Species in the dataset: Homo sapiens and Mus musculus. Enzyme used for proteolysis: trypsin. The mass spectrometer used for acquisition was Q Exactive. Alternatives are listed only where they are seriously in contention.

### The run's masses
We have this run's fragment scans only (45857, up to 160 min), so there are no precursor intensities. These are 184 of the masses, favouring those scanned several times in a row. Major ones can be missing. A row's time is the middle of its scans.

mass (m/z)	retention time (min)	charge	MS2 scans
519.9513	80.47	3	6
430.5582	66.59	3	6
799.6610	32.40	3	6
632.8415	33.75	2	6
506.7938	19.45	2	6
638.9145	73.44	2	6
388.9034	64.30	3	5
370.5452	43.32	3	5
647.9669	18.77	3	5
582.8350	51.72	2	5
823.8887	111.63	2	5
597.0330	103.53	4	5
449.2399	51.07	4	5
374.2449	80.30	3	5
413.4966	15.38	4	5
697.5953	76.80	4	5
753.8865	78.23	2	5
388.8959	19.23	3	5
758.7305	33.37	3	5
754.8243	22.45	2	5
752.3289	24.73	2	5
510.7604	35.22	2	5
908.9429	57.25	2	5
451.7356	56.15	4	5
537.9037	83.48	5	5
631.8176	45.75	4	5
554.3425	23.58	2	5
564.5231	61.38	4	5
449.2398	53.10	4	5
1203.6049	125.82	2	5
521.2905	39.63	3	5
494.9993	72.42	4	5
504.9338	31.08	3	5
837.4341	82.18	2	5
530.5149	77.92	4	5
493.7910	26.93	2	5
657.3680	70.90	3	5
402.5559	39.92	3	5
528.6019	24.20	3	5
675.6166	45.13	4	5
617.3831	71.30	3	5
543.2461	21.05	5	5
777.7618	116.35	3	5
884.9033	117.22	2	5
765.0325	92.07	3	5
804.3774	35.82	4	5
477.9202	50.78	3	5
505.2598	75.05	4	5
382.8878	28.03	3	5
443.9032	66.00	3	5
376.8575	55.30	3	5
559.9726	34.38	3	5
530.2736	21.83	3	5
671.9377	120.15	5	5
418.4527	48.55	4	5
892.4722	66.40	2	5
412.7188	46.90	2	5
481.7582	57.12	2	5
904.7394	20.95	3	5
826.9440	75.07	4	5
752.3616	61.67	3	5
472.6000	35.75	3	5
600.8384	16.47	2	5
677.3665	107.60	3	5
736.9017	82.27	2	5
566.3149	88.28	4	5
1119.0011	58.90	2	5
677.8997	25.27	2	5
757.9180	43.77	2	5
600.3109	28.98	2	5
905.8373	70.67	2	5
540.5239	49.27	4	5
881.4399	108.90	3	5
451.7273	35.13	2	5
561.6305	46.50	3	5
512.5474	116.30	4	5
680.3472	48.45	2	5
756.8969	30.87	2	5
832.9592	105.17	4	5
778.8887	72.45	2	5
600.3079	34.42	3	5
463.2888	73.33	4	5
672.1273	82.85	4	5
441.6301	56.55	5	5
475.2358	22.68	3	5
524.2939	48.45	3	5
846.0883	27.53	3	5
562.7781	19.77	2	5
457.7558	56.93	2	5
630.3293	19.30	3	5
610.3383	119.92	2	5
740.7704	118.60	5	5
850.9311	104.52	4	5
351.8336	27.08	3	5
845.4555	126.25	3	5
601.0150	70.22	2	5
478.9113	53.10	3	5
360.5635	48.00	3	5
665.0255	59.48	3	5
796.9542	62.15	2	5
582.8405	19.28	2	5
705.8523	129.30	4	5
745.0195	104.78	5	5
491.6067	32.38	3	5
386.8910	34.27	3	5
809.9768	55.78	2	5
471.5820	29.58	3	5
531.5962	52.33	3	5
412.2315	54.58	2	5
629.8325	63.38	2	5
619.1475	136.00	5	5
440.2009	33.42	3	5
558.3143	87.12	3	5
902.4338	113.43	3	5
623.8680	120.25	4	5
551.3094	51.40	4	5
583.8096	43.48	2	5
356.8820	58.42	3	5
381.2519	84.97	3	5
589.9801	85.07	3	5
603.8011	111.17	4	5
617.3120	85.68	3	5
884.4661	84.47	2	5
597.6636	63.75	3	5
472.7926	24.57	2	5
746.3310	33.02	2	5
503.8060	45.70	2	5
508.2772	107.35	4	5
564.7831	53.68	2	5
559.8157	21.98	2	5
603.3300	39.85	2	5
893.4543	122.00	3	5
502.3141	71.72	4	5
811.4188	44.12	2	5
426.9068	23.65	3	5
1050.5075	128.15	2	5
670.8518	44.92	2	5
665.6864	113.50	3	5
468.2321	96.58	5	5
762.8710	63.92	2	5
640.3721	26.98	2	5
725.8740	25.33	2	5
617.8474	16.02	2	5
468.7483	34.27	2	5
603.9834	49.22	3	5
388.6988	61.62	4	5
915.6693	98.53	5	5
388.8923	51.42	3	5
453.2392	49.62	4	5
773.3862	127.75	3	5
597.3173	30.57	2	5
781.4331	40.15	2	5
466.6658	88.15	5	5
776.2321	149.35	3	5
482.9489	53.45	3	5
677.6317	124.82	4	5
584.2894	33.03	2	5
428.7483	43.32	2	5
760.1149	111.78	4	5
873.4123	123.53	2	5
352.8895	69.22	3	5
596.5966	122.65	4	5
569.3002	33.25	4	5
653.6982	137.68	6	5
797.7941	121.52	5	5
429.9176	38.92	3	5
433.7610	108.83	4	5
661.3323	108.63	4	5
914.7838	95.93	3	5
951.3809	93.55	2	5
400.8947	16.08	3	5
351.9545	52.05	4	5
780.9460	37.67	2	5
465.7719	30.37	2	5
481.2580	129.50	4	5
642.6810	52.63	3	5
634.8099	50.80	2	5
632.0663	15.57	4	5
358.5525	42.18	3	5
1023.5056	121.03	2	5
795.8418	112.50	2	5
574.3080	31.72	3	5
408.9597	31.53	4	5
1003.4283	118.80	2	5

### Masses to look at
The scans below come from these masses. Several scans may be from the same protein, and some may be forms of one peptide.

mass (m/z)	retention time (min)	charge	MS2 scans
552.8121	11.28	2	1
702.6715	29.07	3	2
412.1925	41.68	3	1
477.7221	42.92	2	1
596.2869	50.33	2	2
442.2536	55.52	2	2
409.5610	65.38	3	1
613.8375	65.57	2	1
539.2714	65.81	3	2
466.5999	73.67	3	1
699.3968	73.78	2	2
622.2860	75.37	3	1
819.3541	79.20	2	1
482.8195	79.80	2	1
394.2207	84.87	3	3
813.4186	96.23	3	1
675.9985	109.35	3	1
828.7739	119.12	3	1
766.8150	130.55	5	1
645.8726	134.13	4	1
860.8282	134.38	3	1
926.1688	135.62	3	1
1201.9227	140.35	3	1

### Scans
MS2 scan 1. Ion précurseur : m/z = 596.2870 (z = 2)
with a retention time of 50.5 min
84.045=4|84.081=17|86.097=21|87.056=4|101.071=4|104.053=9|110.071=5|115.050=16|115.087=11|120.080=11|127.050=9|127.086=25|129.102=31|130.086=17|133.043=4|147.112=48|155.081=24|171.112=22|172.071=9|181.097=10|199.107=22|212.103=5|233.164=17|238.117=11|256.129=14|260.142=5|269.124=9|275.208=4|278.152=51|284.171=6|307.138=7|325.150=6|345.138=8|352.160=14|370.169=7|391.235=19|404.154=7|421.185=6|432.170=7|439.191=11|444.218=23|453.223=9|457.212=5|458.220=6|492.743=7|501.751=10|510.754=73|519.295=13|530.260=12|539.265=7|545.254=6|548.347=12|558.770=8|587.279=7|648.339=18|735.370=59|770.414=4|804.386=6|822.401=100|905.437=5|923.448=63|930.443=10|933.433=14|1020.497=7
Top candidate: GGGPTSSEQIMK
Confidence: almost certain
From: Apoptosis regulator BAX (BAX, Q07812)
Peak assignments:
84.045  imm E-H2O
84.081  imm K-NH3
86.097  imm L/I
87.056  a(2)
101.071  imm Q
104.053  imm M
115.050  b(2)
127.086  internal GP-CO
129.102  y(1)-H2O
130.086  y(1)-NH3
147.112  y(1)
155.081  internal GP
171.112  internal PT-CO
172.071  b(3)
181.097  internal PT-H2O
199.107  internal PT
212.103  internal GGP
238.117  internal GPT-H2O
256.129  internal GPT
260.142  y(2)-H2O
269.124  b(4)
278.152  y(2)
345.138  internal SEQ
352.160  b(5)-H2O
370.169  b(5)
391.235  y(3)
432.170  internal SSEQ
439.191  b(6)-H2O
453.223  y(8)-H2O++
458.220  internal SEQI
501.751  y(9)-H2O++
510.754  y(9)++
519.295  y(4)
530.260  y(10)-H2O++
539.265  y(10)++
558.770  y(11)-H2O++
587.279  precursor-H2O++
648.339  y(5)
735.370  y(6)
804.386  y(7)-H2O
822.401  y(7)
905.437  y(8)-H2O
923.448  y(8)
1020.497  y(9)

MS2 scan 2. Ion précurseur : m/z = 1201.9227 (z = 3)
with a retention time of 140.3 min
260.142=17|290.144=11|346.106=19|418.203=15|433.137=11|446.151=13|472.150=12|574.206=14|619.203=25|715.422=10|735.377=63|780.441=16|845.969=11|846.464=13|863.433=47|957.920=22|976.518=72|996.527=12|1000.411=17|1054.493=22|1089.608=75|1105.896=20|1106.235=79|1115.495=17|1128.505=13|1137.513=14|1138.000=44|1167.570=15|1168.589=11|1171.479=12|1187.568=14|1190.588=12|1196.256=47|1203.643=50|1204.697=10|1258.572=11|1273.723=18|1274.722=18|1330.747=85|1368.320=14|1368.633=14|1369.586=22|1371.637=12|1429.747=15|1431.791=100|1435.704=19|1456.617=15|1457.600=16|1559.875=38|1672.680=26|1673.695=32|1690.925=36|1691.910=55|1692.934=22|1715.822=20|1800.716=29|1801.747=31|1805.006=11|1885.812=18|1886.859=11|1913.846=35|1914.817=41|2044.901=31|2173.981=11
Top candidate: [+42.0106]-MDGSGEQPRGGGPTSSEQIMKTGALLLQGFIQDR
Confidence: almost certain
From: Apoptosis regulator BAX (BAX, Q07812)
Peak assignments:
260.142  internal MK
290.144  y(2)
346.106  b(3)
418.203  y(3)
433.137  b(4)
472.150  b(5)-H2O
619.203  b(6)
735.377  y(6)
780.441  y(14)++
845.969  y(15)++
846.464  y(15)++ iso1
863.433  y(7)
976.518  y(8)
1000.411  b(9)
1089.608  y(9)
1105.896  y(32)+++
1128.505  b(22)-H2O++
1137.513  b(22)++
1171.479  b(12)
1196.256  precursor-NH3+++
1273.723  y(11)
1274.722  y(11) iso1
1330.747  y(12)
1369.586  b(14)
1431.791  y(13)
1456.617  b(15)
1559.875  y(14)
1672.680  b(17)
1673.695  b(17) iso1
1690.925  y(15)
1800.716  b(18)
1913.846  b(19)

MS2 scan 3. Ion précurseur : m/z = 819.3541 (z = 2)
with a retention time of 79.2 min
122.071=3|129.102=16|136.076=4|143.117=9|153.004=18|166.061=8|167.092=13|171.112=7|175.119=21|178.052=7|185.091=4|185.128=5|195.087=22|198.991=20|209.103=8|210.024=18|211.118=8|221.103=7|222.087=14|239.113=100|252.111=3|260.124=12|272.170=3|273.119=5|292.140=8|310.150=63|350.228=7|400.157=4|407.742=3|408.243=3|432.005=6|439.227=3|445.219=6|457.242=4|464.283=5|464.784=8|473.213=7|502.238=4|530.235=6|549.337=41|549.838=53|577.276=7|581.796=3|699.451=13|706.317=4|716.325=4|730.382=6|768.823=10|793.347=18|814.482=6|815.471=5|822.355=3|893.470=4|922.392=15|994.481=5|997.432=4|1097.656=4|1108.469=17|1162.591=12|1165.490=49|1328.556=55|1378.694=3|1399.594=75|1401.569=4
Top candidate: THAYGWESEAAMER
Confidence: almost certain
From: Cysteine desulfurase (NFS1, Q9Y697)
Peak assignments:
136.076  imm Y
175.119  y(1)
209.103  internal HA
211.118  a(2)
221.103  b(2)-H2O
239.113  b(2)
292.140  b(3)-H2O
310.150  b(3)
445.219  a(4)
473.213  b(4)
502.238  a(5)
530.235  b(5)
577.276  y(5)
706.317  y(6)
768.823  y(13)++
793.347  y(7)
922.392  y(8)
1108.469  y(9)
1165.490  y(10)
1328.556  y(11)
1399.594  y(12)

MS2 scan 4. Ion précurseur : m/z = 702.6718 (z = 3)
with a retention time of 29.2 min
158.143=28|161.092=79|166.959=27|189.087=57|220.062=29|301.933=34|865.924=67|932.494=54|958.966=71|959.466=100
Top candidate: TSGETTQTHTEPTGDSKSIK via the M+1 peak
Confidence: about even
From: Proliferation marker protein Ki-67 (MKI67, P46013), if the peptide is right
Peak assignments:
161.092  a(2)
189.087  b(2)
865.924  y(16)++
932.494  y(9)
958.966  y(18)++
959.466  y(18)++ iso1

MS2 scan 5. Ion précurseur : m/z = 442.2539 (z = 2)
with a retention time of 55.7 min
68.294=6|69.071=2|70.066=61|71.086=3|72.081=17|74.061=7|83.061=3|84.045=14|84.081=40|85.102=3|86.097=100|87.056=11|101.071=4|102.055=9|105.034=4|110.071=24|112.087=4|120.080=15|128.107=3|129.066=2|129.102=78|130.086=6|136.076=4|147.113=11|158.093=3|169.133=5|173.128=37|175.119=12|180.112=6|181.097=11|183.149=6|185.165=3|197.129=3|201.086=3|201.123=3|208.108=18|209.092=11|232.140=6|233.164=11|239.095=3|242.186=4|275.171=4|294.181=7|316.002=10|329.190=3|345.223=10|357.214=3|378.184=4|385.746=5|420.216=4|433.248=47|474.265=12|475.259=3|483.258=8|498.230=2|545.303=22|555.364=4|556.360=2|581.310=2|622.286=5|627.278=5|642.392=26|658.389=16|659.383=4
Top candidate: QPIAEIGR
Confidence: almost certain
From: Cysteine desulfurase (NFS1, Q9Y697)
Peak assignments:
70.066  imm P
84.045  imm E-H2O
86.097  imm L/I
101.071  a(1)
102.055  imm E
112.087  imm R-NH3
158.093  y(1)-NH3
175.119  y(1)
201.086  internal AE
208.108  b(2)-H2O
209.092  b(2)-NH3
232.140  y(2)
345.223  y(3)
433.248  precursor-H2O++
474.265  y(4)
545.303  y(5)
658.389  y(6)

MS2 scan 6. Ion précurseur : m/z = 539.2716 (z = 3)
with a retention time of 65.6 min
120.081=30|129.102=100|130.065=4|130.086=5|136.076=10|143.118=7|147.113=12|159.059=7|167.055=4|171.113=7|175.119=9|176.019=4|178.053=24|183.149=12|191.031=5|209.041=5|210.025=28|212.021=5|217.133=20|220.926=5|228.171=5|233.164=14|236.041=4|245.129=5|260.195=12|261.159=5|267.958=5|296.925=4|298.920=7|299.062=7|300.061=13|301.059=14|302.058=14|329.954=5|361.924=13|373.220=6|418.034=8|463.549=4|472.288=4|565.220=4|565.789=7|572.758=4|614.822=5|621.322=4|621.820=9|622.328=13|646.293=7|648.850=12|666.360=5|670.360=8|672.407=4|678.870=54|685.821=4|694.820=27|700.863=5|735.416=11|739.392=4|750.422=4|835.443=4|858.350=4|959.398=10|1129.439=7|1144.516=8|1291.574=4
Top candidate: KVPFGKTYC[+57.0215]C[+57.0215]DLK
Confidence: almost certain
From: Mitochondrial carrier homolog 2 (MTCH2, Q9Y6C9)
Peak assignments:
120.081  imm F
129.102  y(1)-H2O
130.086  y(1)-NH3
136.076  imm Y
147.113  y(1)
228.171  b(2)
260.195  y(2)
463.549  y(11)+++
472.288  b(4)
572.758  y(9)++
646.293  y(10)++
685.821  y(11)-H2O++
694.820  y(11)++
858.350  y(6)
959.398  y(7)
1144.516  y(9)
1291.574  y(10)

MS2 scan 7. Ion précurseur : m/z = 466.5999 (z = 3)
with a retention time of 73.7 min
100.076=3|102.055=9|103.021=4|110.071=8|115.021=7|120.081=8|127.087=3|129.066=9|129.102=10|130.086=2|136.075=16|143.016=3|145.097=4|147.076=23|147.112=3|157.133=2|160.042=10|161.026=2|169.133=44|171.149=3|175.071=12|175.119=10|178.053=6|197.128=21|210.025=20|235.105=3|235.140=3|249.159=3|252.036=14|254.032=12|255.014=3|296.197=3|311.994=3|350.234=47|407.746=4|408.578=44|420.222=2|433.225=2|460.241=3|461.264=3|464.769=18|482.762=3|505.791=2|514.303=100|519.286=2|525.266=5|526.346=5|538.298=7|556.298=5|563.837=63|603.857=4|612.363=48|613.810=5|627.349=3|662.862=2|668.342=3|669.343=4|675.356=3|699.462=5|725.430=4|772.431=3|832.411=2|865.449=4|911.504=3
Top candidate: SSPVVNDGVVRLR
Confidence: almost certain
From: G-rich sequence factor 1 (GRSF1, Q12849)
Peak assignments:
147.076  a(2)
169.133  internal PV-CO
175.071  b(2)
175.119  y(1)
197.128  internal PV
296.197  internal PVV
350.234  y(6)++
407.746  y(7)++
408.578  y(11)+++
464.769  y(8)++
505.791  y(9)-NH3++
514.303  y(9)++
525.266  internal PVVND
526.346  y(4)-NH3
563.837  y(10)++
612.363  y(11)++
699.462  y(6)
911.504  y(8)-NH3

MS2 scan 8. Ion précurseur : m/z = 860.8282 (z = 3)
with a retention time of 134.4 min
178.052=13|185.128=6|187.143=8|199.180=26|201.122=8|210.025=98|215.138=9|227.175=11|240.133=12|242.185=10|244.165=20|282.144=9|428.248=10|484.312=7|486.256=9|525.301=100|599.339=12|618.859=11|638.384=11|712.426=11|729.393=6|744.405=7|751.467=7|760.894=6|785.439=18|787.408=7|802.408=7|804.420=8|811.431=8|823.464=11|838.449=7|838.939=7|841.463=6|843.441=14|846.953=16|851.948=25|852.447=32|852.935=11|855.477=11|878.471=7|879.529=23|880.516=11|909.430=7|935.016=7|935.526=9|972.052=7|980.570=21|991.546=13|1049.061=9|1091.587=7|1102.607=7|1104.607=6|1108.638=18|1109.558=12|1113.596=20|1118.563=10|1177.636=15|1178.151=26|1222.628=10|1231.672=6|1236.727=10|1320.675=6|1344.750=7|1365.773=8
Top candidate: ILKEDILNYLEKQTGAILPPSPK
Confidence: almost certain
From: Lipoamide acyltransferase component of branched-chain alpha-keto acid dehydrogenase complex, mitochondrial (DBT, P11182)
Peak assignments:
185.128  internal AI
199.180  a(2)
227.175  b(2)
242.185  internal LK
244.165  y(2)
282.144  internal PPS
428.248  y(4)
484.312  b(4)
486.256  internal LKED
525.301  y(5)
599.339  b(5)
618.859  y(12)++
638.384  y(6)
712.426  b(6)
751.467  y(7)
785.439  y(21)+++
878.471  y(16)++
879.529  y(9)
935.016  y(17)++
972.052  b(17)++
980.570  y(10)
1102.607  b(9)
1104.607  y(20)-H2O++
1108.638  y(11)
1113.596  y(20)++
1177.636  y(21)++
1236.727  y(12)
1344.750  b(11)
1365.773  y(13)

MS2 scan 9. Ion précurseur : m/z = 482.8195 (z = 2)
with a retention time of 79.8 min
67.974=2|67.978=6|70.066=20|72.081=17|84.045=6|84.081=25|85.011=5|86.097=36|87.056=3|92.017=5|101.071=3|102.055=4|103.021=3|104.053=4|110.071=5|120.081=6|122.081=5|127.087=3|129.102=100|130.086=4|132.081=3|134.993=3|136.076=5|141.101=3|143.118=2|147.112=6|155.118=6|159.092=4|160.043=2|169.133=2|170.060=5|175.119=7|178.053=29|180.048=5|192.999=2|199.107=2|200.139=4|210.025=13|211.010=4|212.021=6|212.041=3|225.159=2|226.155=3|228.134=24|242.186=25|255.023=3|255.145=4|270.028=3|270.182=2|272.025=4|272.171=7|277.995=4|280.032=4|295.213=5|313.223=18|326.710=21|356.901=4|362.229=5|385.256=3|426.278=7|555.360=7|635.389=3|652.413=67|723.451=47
Top candidate: KIQPLPLR
Confidence: more likely than not
From: Kallikrein related-peptidase 6 (Klk6, A0A0B6VLS7, Mus musculus), if the peptide is right
Peak assignments:
70.066  imm P
84.045  imm Q-NH3
84.081  imm K-NH3
86.097  imm L/I
101.071  imm Q
175.119  y(1)
225.159  b(2)-NH3
242.186  b(2)
362.229  y(6)++
385.256  y(3)
723.451  y(6)

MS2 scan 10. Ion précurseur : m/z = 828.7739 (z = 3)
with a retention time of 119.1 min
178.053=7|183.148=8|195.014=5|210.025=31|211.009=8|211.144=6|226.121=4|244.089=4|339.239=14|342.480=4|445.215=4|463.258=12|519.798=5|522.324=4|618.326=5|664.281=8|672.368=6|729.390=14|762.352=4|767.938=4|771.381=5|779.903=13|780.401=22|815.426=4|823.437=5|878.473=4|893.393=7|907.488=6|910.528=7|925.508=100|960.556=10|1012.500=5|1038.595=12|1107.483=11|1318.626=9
Top candidate: unknown

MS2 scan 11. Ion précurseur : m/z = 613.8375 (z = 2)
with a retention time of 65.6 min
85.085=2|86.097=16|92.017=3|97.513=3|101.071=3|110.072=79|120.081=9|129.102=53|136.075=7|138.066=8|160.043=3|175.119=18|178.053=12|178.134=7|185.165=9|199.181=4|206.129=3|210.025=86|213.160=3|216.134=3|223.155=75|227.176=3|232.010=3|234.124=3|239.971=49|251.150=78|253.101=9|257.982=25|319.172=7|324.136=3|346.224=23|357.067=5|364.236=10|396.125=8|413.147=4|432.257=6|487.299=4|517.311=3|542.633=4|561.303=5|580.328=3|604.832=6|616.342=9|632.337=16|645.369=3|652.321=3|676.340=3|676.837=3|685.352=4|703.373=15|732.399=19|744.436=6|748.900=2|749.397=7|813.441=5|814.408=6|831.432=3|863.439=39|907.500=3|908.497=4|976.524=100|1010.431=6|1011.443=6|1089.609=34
Top candidate: HLLMSQQTLR
Confidence: almost certain
From: Putative ribosome-binding factor A, mitochondrial (RBFA, Q8N0V3)
Peak assignments:
86.097  imm L/I
101.071  imm Q
110.072  imm H
175.119  y(1)
199.181  internal LL-CO
223.155  a(2)
227.176  internal LL
251.150  b(2)
346.224  b(3)-H2O
364.236  b(3)
517.311  y(4)
604.832  precursor-H2O++
645.369  y(5)
732.399  y(6)
863.439  y(7)
976.524  y(8)
1089.609  y(9)

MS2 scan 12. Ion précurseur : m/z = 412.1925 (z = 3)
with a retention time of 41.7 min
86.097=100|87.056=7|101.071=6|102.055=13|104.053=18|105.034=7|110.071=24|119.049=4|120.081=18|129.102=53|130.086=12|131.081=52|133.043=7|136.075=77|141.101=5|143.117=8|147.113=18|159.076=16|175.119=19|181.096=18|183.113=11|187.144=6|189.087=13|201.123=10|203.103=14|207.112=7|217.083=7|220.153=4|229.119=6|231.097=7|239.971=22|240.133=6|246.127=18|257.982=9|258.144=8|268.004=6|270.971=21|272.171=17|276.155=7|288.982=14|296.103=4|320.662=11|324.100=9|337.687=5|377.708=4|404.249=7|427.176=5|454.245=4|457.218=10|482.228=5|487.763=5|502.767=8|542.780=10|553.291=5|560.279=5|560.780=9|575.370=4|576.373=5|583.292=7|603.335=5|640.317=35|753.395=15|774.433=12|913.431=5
Top candidate: SAYC[+57.0215]LGSSHPR
Confidence: almost certain
From: FAST kinase domain-containing protein 2, mitochondrial (FASTKD2, Q9NYY8)
Peak assignments:
86.097  imm L/I
110.071  imm H
131.081  a(2)
133.043  imm C(cam)
136.075  imm Y
159.076  b(2)
175.119  y(1)
240.133  internal LGS-H2O
258.144  internal LGS
272.171  y(2)
320.662  y(6)++
324.100  internal YC[+57.0215]
457.218  y(8)++
583.292  y(5)
640.317  y(6)
753.395  y(7)
913.431  y(8)

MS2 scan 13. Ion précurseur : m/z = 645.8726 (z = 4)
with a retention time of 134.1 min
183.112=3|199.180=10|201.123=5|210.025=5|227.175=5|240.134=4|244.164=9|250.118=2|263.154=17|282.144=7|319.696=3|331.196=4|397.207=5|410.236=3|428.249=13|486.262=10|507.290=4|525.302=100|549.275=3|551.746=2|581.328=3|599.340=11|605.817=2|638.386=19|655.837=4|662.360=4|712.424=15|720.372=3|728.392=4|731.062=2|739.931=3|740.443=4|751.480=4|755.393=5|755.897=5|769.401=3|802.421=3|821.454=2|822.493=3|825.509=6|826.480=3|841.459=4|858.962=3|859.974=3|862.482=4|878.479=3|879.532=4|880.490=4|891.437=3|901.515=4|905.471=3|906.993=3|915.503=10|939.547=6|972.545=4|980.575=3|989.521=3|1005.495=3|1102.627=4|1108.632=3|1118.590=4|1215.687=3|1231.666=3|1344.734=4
Same neutral mass as scan 8, at another charge and at about the same time. Shared peaks include scan 8's y(2), y(4), y(5), y(6), y(9), y(10), y(11) and y(16)++.
Top candidate: ILKEDILNYLEKQTGAILPPSPK
Confidence: almost certain
From: Lipoamide acyltransferase component of branched-chain alpha-keto acid dehydrogenase complex, mitochondrial (DBT, P11182)
Peak assignments:
199.180  a(2)
227.175  b(2)
244.164  y(2)
263.154  y(5)++
282.144  internal PPS
319.696  y(6)++
331.196  y(3)
410.236  y(4)-H2O
428.249  y(4)
507.290  y(5)-H2O
525.302  y(5)
581.328  b(5)-H2O
599.340  b(5)
638.386  y(6)
712.424  b(6)
739.931  y(14)++
821.454  y(15)++
825.509  b(7)
878.479  y(16)++
879.532  y(9)
906.993  b(16)-NH3++
915.503  b(16)++
939.547  b(8)
980.575  y(10)
1108.632  y(11)
1215.687  b(10)
1344.734  b(11)

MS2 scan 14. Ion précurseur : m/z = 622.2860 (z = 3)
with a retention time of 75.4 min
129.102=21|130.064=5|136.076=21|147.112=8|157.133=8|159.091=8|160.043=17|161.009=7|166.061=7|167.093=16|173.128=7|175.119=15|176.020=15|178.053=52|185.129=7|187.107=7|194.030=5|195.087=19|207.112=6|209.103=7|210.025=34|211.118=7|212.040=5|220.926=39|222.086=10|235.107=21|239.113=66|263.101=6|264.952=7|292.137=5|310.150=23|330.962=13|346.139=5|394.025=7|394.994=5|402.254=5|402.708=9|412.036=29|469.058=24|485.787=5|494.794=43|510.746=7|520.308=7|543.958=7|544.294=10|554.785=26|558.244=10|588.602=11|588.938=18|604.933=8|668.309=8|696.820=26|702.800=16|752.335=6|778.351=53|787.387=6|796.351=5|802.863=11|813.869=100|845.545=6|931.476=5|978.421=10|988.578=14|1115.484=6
Relative to scan 3, this peptide measures about 227.14 Da heavier. The peaks in common include that scan's b(2), b(3) and y(1).
Top candidate: THAYGWESEAAMERAR
Confidence: almost certain
From: Cysteine desulfurase (NFS1, Q9Y697)
Peak assignments:
136.076  imm Y
159.091  imm W
175.119  y(1)
211.118  a(2)
239.113  b(2)
292.137  b(3)-H2O
310.150  b(3)
402.254  y(3)
402.708  y(7)++
510.746  y(9)++
588.602  y(15)+++
588.938  y(15)+++ iso1
668.309  y(11)++
696.820  y(12)++
778.351  y(13)++
787.387  y(7)-NH3
813.869  y(14)++

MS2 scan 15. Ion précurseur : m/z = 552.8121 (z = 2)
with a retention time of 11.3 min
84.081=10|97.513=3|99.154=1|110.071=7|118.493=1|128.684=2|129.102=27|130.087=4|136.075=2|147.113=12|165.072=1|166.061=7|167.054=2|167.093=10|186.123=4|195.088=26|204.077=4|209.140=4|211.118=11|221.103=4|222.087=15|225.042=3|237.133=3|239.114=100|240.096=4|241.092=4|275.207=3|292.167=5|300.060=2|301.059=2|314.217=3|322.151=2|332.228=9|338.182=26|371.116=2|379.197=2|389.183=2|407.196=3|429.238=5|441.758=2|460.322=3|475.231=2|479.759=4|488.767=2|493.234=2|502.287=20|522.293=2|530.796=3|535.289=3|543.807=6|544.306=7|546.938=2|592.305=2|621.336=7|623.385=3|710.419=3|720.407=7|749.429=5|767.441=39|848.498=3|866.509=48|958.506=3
Top candidate: THVGSYKGKK
Confidence: almost certain
From: G-rich sequence factor 1 (GRSF1, Q12849)
Peak assignments:
84.081  imm K-NH3
110.071  imm H
129.102  y(1)-H2O
130.087  y(1)-NH3
136.075  imm Y
147.113  y(1)
186.123  internal KG
209.140  internal HV-CO
211.118  a(2)
221.103  b(2)-H2O
237.133  internal HV
239.114  b(2)
275.207  y(2)
292.167  internal YK
314.217  y(3)-H2O
332.228  y(3)
338.182  b(3)
379.197  internal SYK
407.196  b(8)-NH3++
460.322  y(4)
479.759  b(9)++
502.287  y(9)++
543.807  precursor-H2O++
544.306  precursor-H2O++ iso1
623.385  y(5)
710.419  y(6)
749.429  y(7)-H2O
767.441  y(7)
848.498  y(8)-H2O
866.509  y(8)
958.506  b(9)

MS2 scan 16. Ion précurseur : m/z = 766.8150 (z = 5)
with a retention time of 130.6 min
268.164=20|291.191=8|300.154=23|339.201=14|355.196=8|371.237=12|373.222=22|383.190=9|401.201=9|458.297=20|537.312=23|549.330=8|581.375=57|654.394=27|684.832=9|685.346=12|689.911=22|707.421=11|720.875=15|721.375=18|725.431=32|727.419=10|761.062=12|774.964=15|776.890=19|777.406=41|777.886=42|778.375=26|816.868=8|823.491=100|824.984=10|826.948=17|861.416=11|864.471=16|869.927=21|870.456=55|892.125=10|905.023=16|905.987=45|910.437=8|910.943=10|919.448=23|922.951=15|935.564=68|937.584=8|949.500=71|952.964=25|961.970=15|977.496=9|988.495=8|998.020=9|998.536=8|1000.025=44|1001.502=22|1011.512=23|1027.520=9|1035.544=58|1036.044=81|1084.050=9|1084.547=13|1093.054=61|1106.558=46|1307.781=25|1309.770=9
Top candidate: ALPPRTEKMAVDQDWPSVYPVAAPFKPSAVPLPVR
Confidence: highly likely
From: Small ribosomal subunit protein mS35 (MRPS35, P82673)
Peak assignments:
268.164  internal PVA
291.191  y(5)++
339.201  internal PVAA
355.196  internal PSAV
371.237  y(3)
373.222  internal PFK
549.330  y(16)+++
581.375  y(5)
654.394  y(12)++
689.911  y(13)++
725.431  y(14)++
774.964  y(15)++
776.890  b(14)++
823.491  y(16)++
861.416  b(15)-NH3++
869.927  b(15)++
905.023  y(17)++
935.564  y(9)
952.964  b(17)-H2O++
961.970  b(17)++
1011.512  b(18)++
1307.781  y(12)

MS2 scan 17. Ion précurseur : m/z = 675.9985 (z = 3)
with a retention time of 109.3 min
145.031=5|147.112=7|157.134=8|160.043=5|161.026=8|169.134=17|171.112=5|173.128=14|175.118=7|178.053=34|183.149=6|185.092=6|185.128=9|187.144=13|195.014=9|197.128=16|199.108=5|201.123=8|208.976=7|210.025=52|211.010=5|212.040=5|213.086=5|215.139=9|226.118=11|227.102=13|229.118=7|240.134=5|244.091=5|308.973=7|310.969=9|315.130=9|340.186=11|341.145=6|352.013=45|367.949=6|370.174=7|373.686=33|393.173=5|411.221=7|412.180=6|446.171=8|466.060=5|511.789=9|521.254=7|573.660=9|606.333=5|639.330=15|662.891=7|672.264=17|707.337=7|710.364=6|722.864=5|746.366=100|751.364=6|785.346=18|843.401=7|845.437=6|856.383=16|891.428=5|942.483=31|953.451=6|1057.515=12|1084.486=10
Top candidate: MGGEAPELALDPVPQDASTK
Confidence: almost certain
From: Apoptosis regulator BAX (BAX, Q07812)
Peak assignments:
147.112  y(1)
244.091  internal GGE
315.130  internal QDA
340.186  internal PEL
341.145  internal PQD
373.686  y(7)++
411.221  internal APEL
412.180  internal PQDA
446.171  b(5)
521.254  y(5)
639.330  internal PELALD
672.264  b(7)
746.366  y(7)
785.346  b(8)
845.437  y(8)
856.383  b(9)
942.483  y(9)
1057.515  y(10)
1084.486  b(11)

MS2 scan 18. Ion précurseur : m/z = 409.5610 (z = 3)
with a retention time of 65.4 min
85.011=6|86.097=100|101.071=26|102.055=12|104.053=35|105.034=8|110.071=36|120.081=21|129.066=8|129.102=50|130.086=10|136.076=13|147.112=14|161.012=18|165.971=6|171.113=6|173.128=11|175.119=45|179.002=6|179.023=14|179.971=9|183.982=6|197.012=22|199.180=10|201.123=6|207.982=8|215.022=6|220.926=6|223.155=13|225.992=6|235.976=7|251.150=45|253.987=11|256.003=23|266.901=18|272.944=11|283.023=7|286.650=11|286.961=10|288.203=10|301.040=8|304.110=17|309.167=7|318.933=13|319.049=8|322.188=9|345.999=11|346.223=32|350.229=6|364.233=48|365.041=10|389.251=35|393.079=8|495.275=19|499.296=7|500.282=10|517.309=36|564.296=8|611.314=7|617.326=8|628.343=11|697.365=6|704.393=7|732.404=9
Same neutral mass as scan 11, at another charge and at about the same time. Recurring here: that scan's b(2), b(3), y(1), y(4) and y(6).
Top candidate: HLLMSQQTLR
Confidence: almost certain
From: Putative ribosome-binding factor A, mitochondrial (RBFA, Q8N0V3)
Peak assignments:
86.097  imm L/I
101.071  imm Q
104.053  imm M
110.071  imm H
175.119  y(1)
223.155  a(2)
251.150  b(2)
288.203  y(2)
346.223  b(3)-H2O
364.233  b(3)
389.251  y(3)
495.275  b(4)
499.296  y(4)-H2O
500.282  y(4)-NH3
517.309  y(4)
564.296  b(5)-H2O
628.343  y(5)-NH3
732.404  y(6)

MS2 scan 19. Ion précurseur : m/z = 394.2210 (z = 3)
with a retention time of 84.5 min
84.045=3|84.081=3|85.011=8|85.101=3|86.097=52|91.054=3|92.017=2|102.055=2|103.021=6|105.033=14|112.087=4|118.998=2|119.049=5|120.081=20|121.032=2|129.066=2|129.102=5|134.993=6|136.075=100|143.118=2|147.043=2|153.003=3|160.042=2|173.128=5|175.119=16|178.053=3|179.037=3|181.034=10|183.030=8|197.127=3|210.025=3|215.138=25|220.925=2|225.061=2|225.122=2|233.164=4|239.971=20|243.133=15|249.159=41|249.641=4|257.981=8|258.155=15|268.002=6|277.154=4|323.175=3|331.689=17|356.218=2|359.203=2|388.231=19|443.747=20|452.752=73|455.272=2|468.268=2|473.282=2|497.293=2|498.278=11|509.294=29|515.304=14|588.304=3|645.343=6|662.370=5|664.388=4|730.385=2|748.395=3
Top candidate: YIEIFPSRR
Confidence: almost certain
From: G-rich sequence factor 1 (GRSF1, Q12849)
Peak assignments:
84.045  imm E-H2O
86.097  imm L/I
102.055  imm E
112.087  imm R-NH3
120.081  imm F
136.075  imm Y
175.119  y(1)
215.138  internal IE-CO
225.122  internal IE-H2O
243.133  internal IE
249.159  a(2)
249.641  y(4)-NH3++
258.155  y(4)++
277.154  b(2)
323.175  y(5)-NH3++
331.689  y(5)++
356.218  internal IEI
388.231  y(6)++
443.747  y(7)-H2O++
452.752  y(7)++
497.293  y(4)-H2O
498.278  y(4)-NH3
509.294  y(8)++
515.304  y(4)
645.343  y(5)-NH3
662.370  y(5)

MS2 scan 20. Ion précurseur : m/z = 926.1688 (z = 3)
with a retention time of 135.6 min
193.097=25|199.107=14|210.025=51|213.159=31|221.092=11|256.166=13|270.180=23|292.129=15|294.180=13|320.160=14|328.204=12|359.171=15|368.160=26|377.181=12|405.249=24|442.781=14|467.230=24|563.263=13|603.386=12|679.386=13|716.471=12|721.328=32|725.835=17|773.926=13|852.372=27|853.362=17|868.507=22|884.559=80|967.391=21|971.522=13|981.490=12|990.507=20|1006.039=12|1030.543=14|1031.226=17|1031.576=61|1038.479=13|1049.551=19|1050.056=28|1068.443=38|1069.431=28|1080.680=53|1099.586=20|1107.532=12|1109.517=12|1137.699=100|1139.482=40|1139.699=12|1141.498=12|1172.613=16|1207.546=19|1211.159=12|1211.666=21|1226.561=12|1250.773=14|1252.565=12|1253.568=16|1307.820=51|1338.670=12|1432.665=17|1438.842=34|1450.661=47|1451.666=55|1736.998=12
Top candidate: IVGYFVSGCDPSIMGIGPVPAISGALKK
Confidence: almost certain
From: 3-ketoacyl-CoA thiolase, mitochondrial (ACAA2, P42765)
Peak assignments:
213.159  b(2)
270.180  b(3)
294.180  internal PVP
320.160  internal VGY
368.160  internal GYF
442.781  y(9)++
467.230  internal VGYF
603.386  y(6)
679.386  b(6)
716.471  y(7)
868.507  y(18)++
884.559  y(9)
1006.039  y(21)++
1049.551  y(22)++
1050.056  y(22)++ iso1
1080.680  y(11)
1137.699  y(12)
1172.613  y(24)++
1207.546  b(12)-H2O
1250.773  y(13)
1307.820  y(14)
1438.842  y(15)
1451.666  b(14)-H2O

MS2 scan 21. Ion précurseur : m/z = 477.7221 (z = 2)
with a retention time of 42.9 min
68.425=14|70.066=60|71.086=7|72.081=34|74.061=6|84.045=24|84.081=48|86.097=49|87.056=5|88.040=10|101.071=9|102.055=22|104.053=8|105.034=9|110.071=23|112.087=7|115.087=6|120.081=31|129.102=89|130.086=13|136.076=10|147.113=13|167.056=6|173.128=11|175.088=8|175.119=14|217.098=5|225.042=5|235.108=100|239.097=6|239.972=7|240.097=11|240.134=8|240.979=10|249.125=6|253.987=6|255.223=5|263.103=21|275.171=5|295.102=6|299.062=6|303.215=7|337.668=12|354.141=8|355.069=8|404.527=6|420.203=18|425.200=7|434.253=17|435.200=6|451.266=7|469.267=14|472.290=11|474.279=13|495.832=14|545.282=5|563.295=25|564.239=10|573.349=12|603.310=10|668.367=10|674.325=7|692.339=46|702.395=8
Top candidate: DFEEMRK
Confidence: almost certain
From: Cytochrome c oxidase subunit 6C (COX6C, P09669)
Peak assignments:
84.045  imm E-H2O
84.081  imm K-NH3
88.040  a(1)
102.055  imm E
104.053  imm M
112.087  imm R-NH3
120.081  imm F
129.102  y(1)-H2O
130.086  y(1)-NH3
147.113  y(1)
235.108  a(2)
263.103  b(2)
303.215  y(2)
337.668  y(5)-H2O++
420.203  y(6)++
434.253  y(3)
545.282  y(4)-H2O
563.295  y(4)
674.325  y(5)-H2O
692.339  y(5)

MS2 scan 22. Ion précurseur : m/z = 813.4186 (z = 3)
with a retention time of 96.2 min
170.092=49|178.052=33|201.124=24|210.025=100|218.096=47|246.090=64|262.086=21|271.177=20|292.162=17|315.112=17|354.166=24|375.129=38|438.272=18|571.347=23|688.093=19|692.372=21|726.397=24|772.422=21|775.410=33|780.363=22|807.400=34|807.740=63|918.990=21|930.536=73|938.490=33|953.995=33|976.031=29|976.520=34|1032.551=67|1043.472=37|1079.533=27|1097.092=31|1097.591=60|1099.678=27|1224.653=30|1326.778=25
Top candidate: NMEINKEELLGTKEIEEYKK
Confidence: highly likely
From: Small ribosomal subunit protein mS35 (MRPS35, P82673)
Peak assignments:
218.096  a(2)
246.090  b(2)
375.129  b(3)
438.272  y(3)
775.410  y(19)+++
807.740  precursor-NH3+++
918.990  y(15)++
938.490  y(7)
976.031  y(16)++
1032.551  y(17)++
1097.092  y(18)++
1097.591  y(18)++ iso1
1224.653  y(10)

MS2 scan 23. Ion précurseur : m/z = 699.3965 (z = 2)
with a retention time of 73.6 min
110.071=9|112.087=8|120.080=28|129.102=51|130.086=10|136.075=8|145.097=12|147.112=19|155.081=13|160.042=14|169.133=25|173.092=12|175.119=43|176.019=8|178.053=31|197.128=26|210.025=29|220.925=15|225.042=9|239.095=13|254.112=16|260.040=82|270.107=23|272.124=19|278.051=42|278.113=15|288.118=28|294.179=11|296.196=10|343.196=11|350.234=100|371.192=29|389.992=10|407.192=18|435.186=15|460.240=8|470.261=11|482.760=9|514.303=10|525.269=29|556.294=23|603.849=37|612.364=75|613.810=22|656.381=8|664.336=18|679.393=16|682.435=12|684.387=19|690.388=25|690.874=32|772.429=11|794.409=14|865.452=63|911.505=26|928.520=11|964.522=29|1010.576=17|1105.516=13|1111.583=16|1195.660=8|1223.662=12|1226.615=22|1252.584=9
The same neutral mass as scan 7, in a different charge state and at about the same time. The peaks in common include scan 7's y(1), y(6)++, y(9)++ and y(11)++.
Top candidate: SSPVVNDGVVRLR
Confidence: almost certain
From: G-rich sequence factor 1 (GRSF1, Q12849)
Peak assignments:
112.087  imm R-NH3
175.119  y(1)
254.112  b(3)-H2O
272.124  b(3)
296.196  internal PVV
343.196  a(4)
350.234  y(6)++
371.192  b(4)
470.261  b(5)
514.303  y(9)++
525.269  internal PVVND
603.849  y(11)-NH3++
612.364  y(11)++
682.435  y(6)-NH3
690.388  precursor-H2O++
911.505  y(8)-NH3
1010.576  y(9)-NH3
1223.662  b(12)

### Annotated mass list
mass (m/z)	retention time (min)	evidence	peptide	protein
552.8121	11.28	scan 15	THVGSYKGKK	GRSF1
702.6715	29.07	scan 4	TSGETTQTHTEPTGDSKSIK via the M+1 peak (uncertain)	MKI67, if the peptide is right
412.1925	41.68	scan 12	SAYC[+57.0215]LGSSHPR	FASTKD2
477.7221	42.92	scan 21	DFEEMRK	COX6C
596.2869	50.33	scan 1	GGGPTSSEQIMK	BAX
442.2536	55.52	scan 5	QPIAEIGR	NFS1
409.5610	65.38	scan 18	HLLMSQQTLR	RBFA
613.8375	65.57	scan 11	HLLMSQQTLR	RBFA
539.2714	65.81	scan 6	KVPFGKTYC[+57.0215]C[+57.0215]DLK	MTCH2
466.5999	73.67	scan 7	SSPVVNDGVVRLR	GRSF1
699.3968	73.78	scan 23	SSPVVNDGVVRLR	GRSF1
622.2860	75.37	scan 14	THAYGWESEAAMERAR	NFS1
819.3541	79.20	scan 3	THAYGWESEAAMER	NFS1
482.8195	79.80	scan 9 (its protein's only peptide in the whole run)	KIQPLPLR (uncertain)	Klk6, if the peptide is right (rests on one peptide)
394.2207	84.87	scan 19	YIEIFPSRR	GRSF1
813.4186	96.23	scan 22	NMEINKEELLGTKEIEEYKK	MRPS35
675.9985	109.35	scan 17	MGGEAPELALDPVPQDASTK	BAX
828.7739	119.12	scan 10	unknown	-
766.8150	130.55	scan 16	ALPPRTEKMAVDQDWPSVYPVAAPFKPSAVPLPVR	MRPS35
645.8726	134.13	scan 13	ILKEDILNYLEKQTGAILPPSPK	DBT
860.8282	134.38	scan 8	ILKEDILNYLEKQTGAILPPSPK	DBT
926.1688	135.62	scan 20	IVGYFVSGCDPSIMGIGPVPAISGALKK	ACAA2
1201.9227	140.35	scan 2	[+42.0106]-MDGSGEQPRGGGPTSSEQIMKTGALLLQGFIQDR	BAX

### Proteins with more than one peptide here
- Scans 1, 2 and 17: 3 peptides of Apoptosis regulator BAX (BAX, Q07812). These scans cover residues 1-34 and 38-57 of its 192 residues.
- Scans 3, 5 and 14: 3 peptides of Cysteine desulfurase (NFS1, Q9Y697). These scans cover residues 92-107 and 213-220 of its 457 residues.
- Scans 7, 15, 19 and 23: 3 peptides of G-rich sequence factor 1 (GRSF1, Q12849). These scans cover residues 243-255, 318-326 and 331-340 of its 480 residues.
- Scans 16 and 22: 2 peptides of Small ribosomal subunit protein mS35 (MRPS35, P82673). These scans cover residues 52-86 and 275-294 of its 323 residues.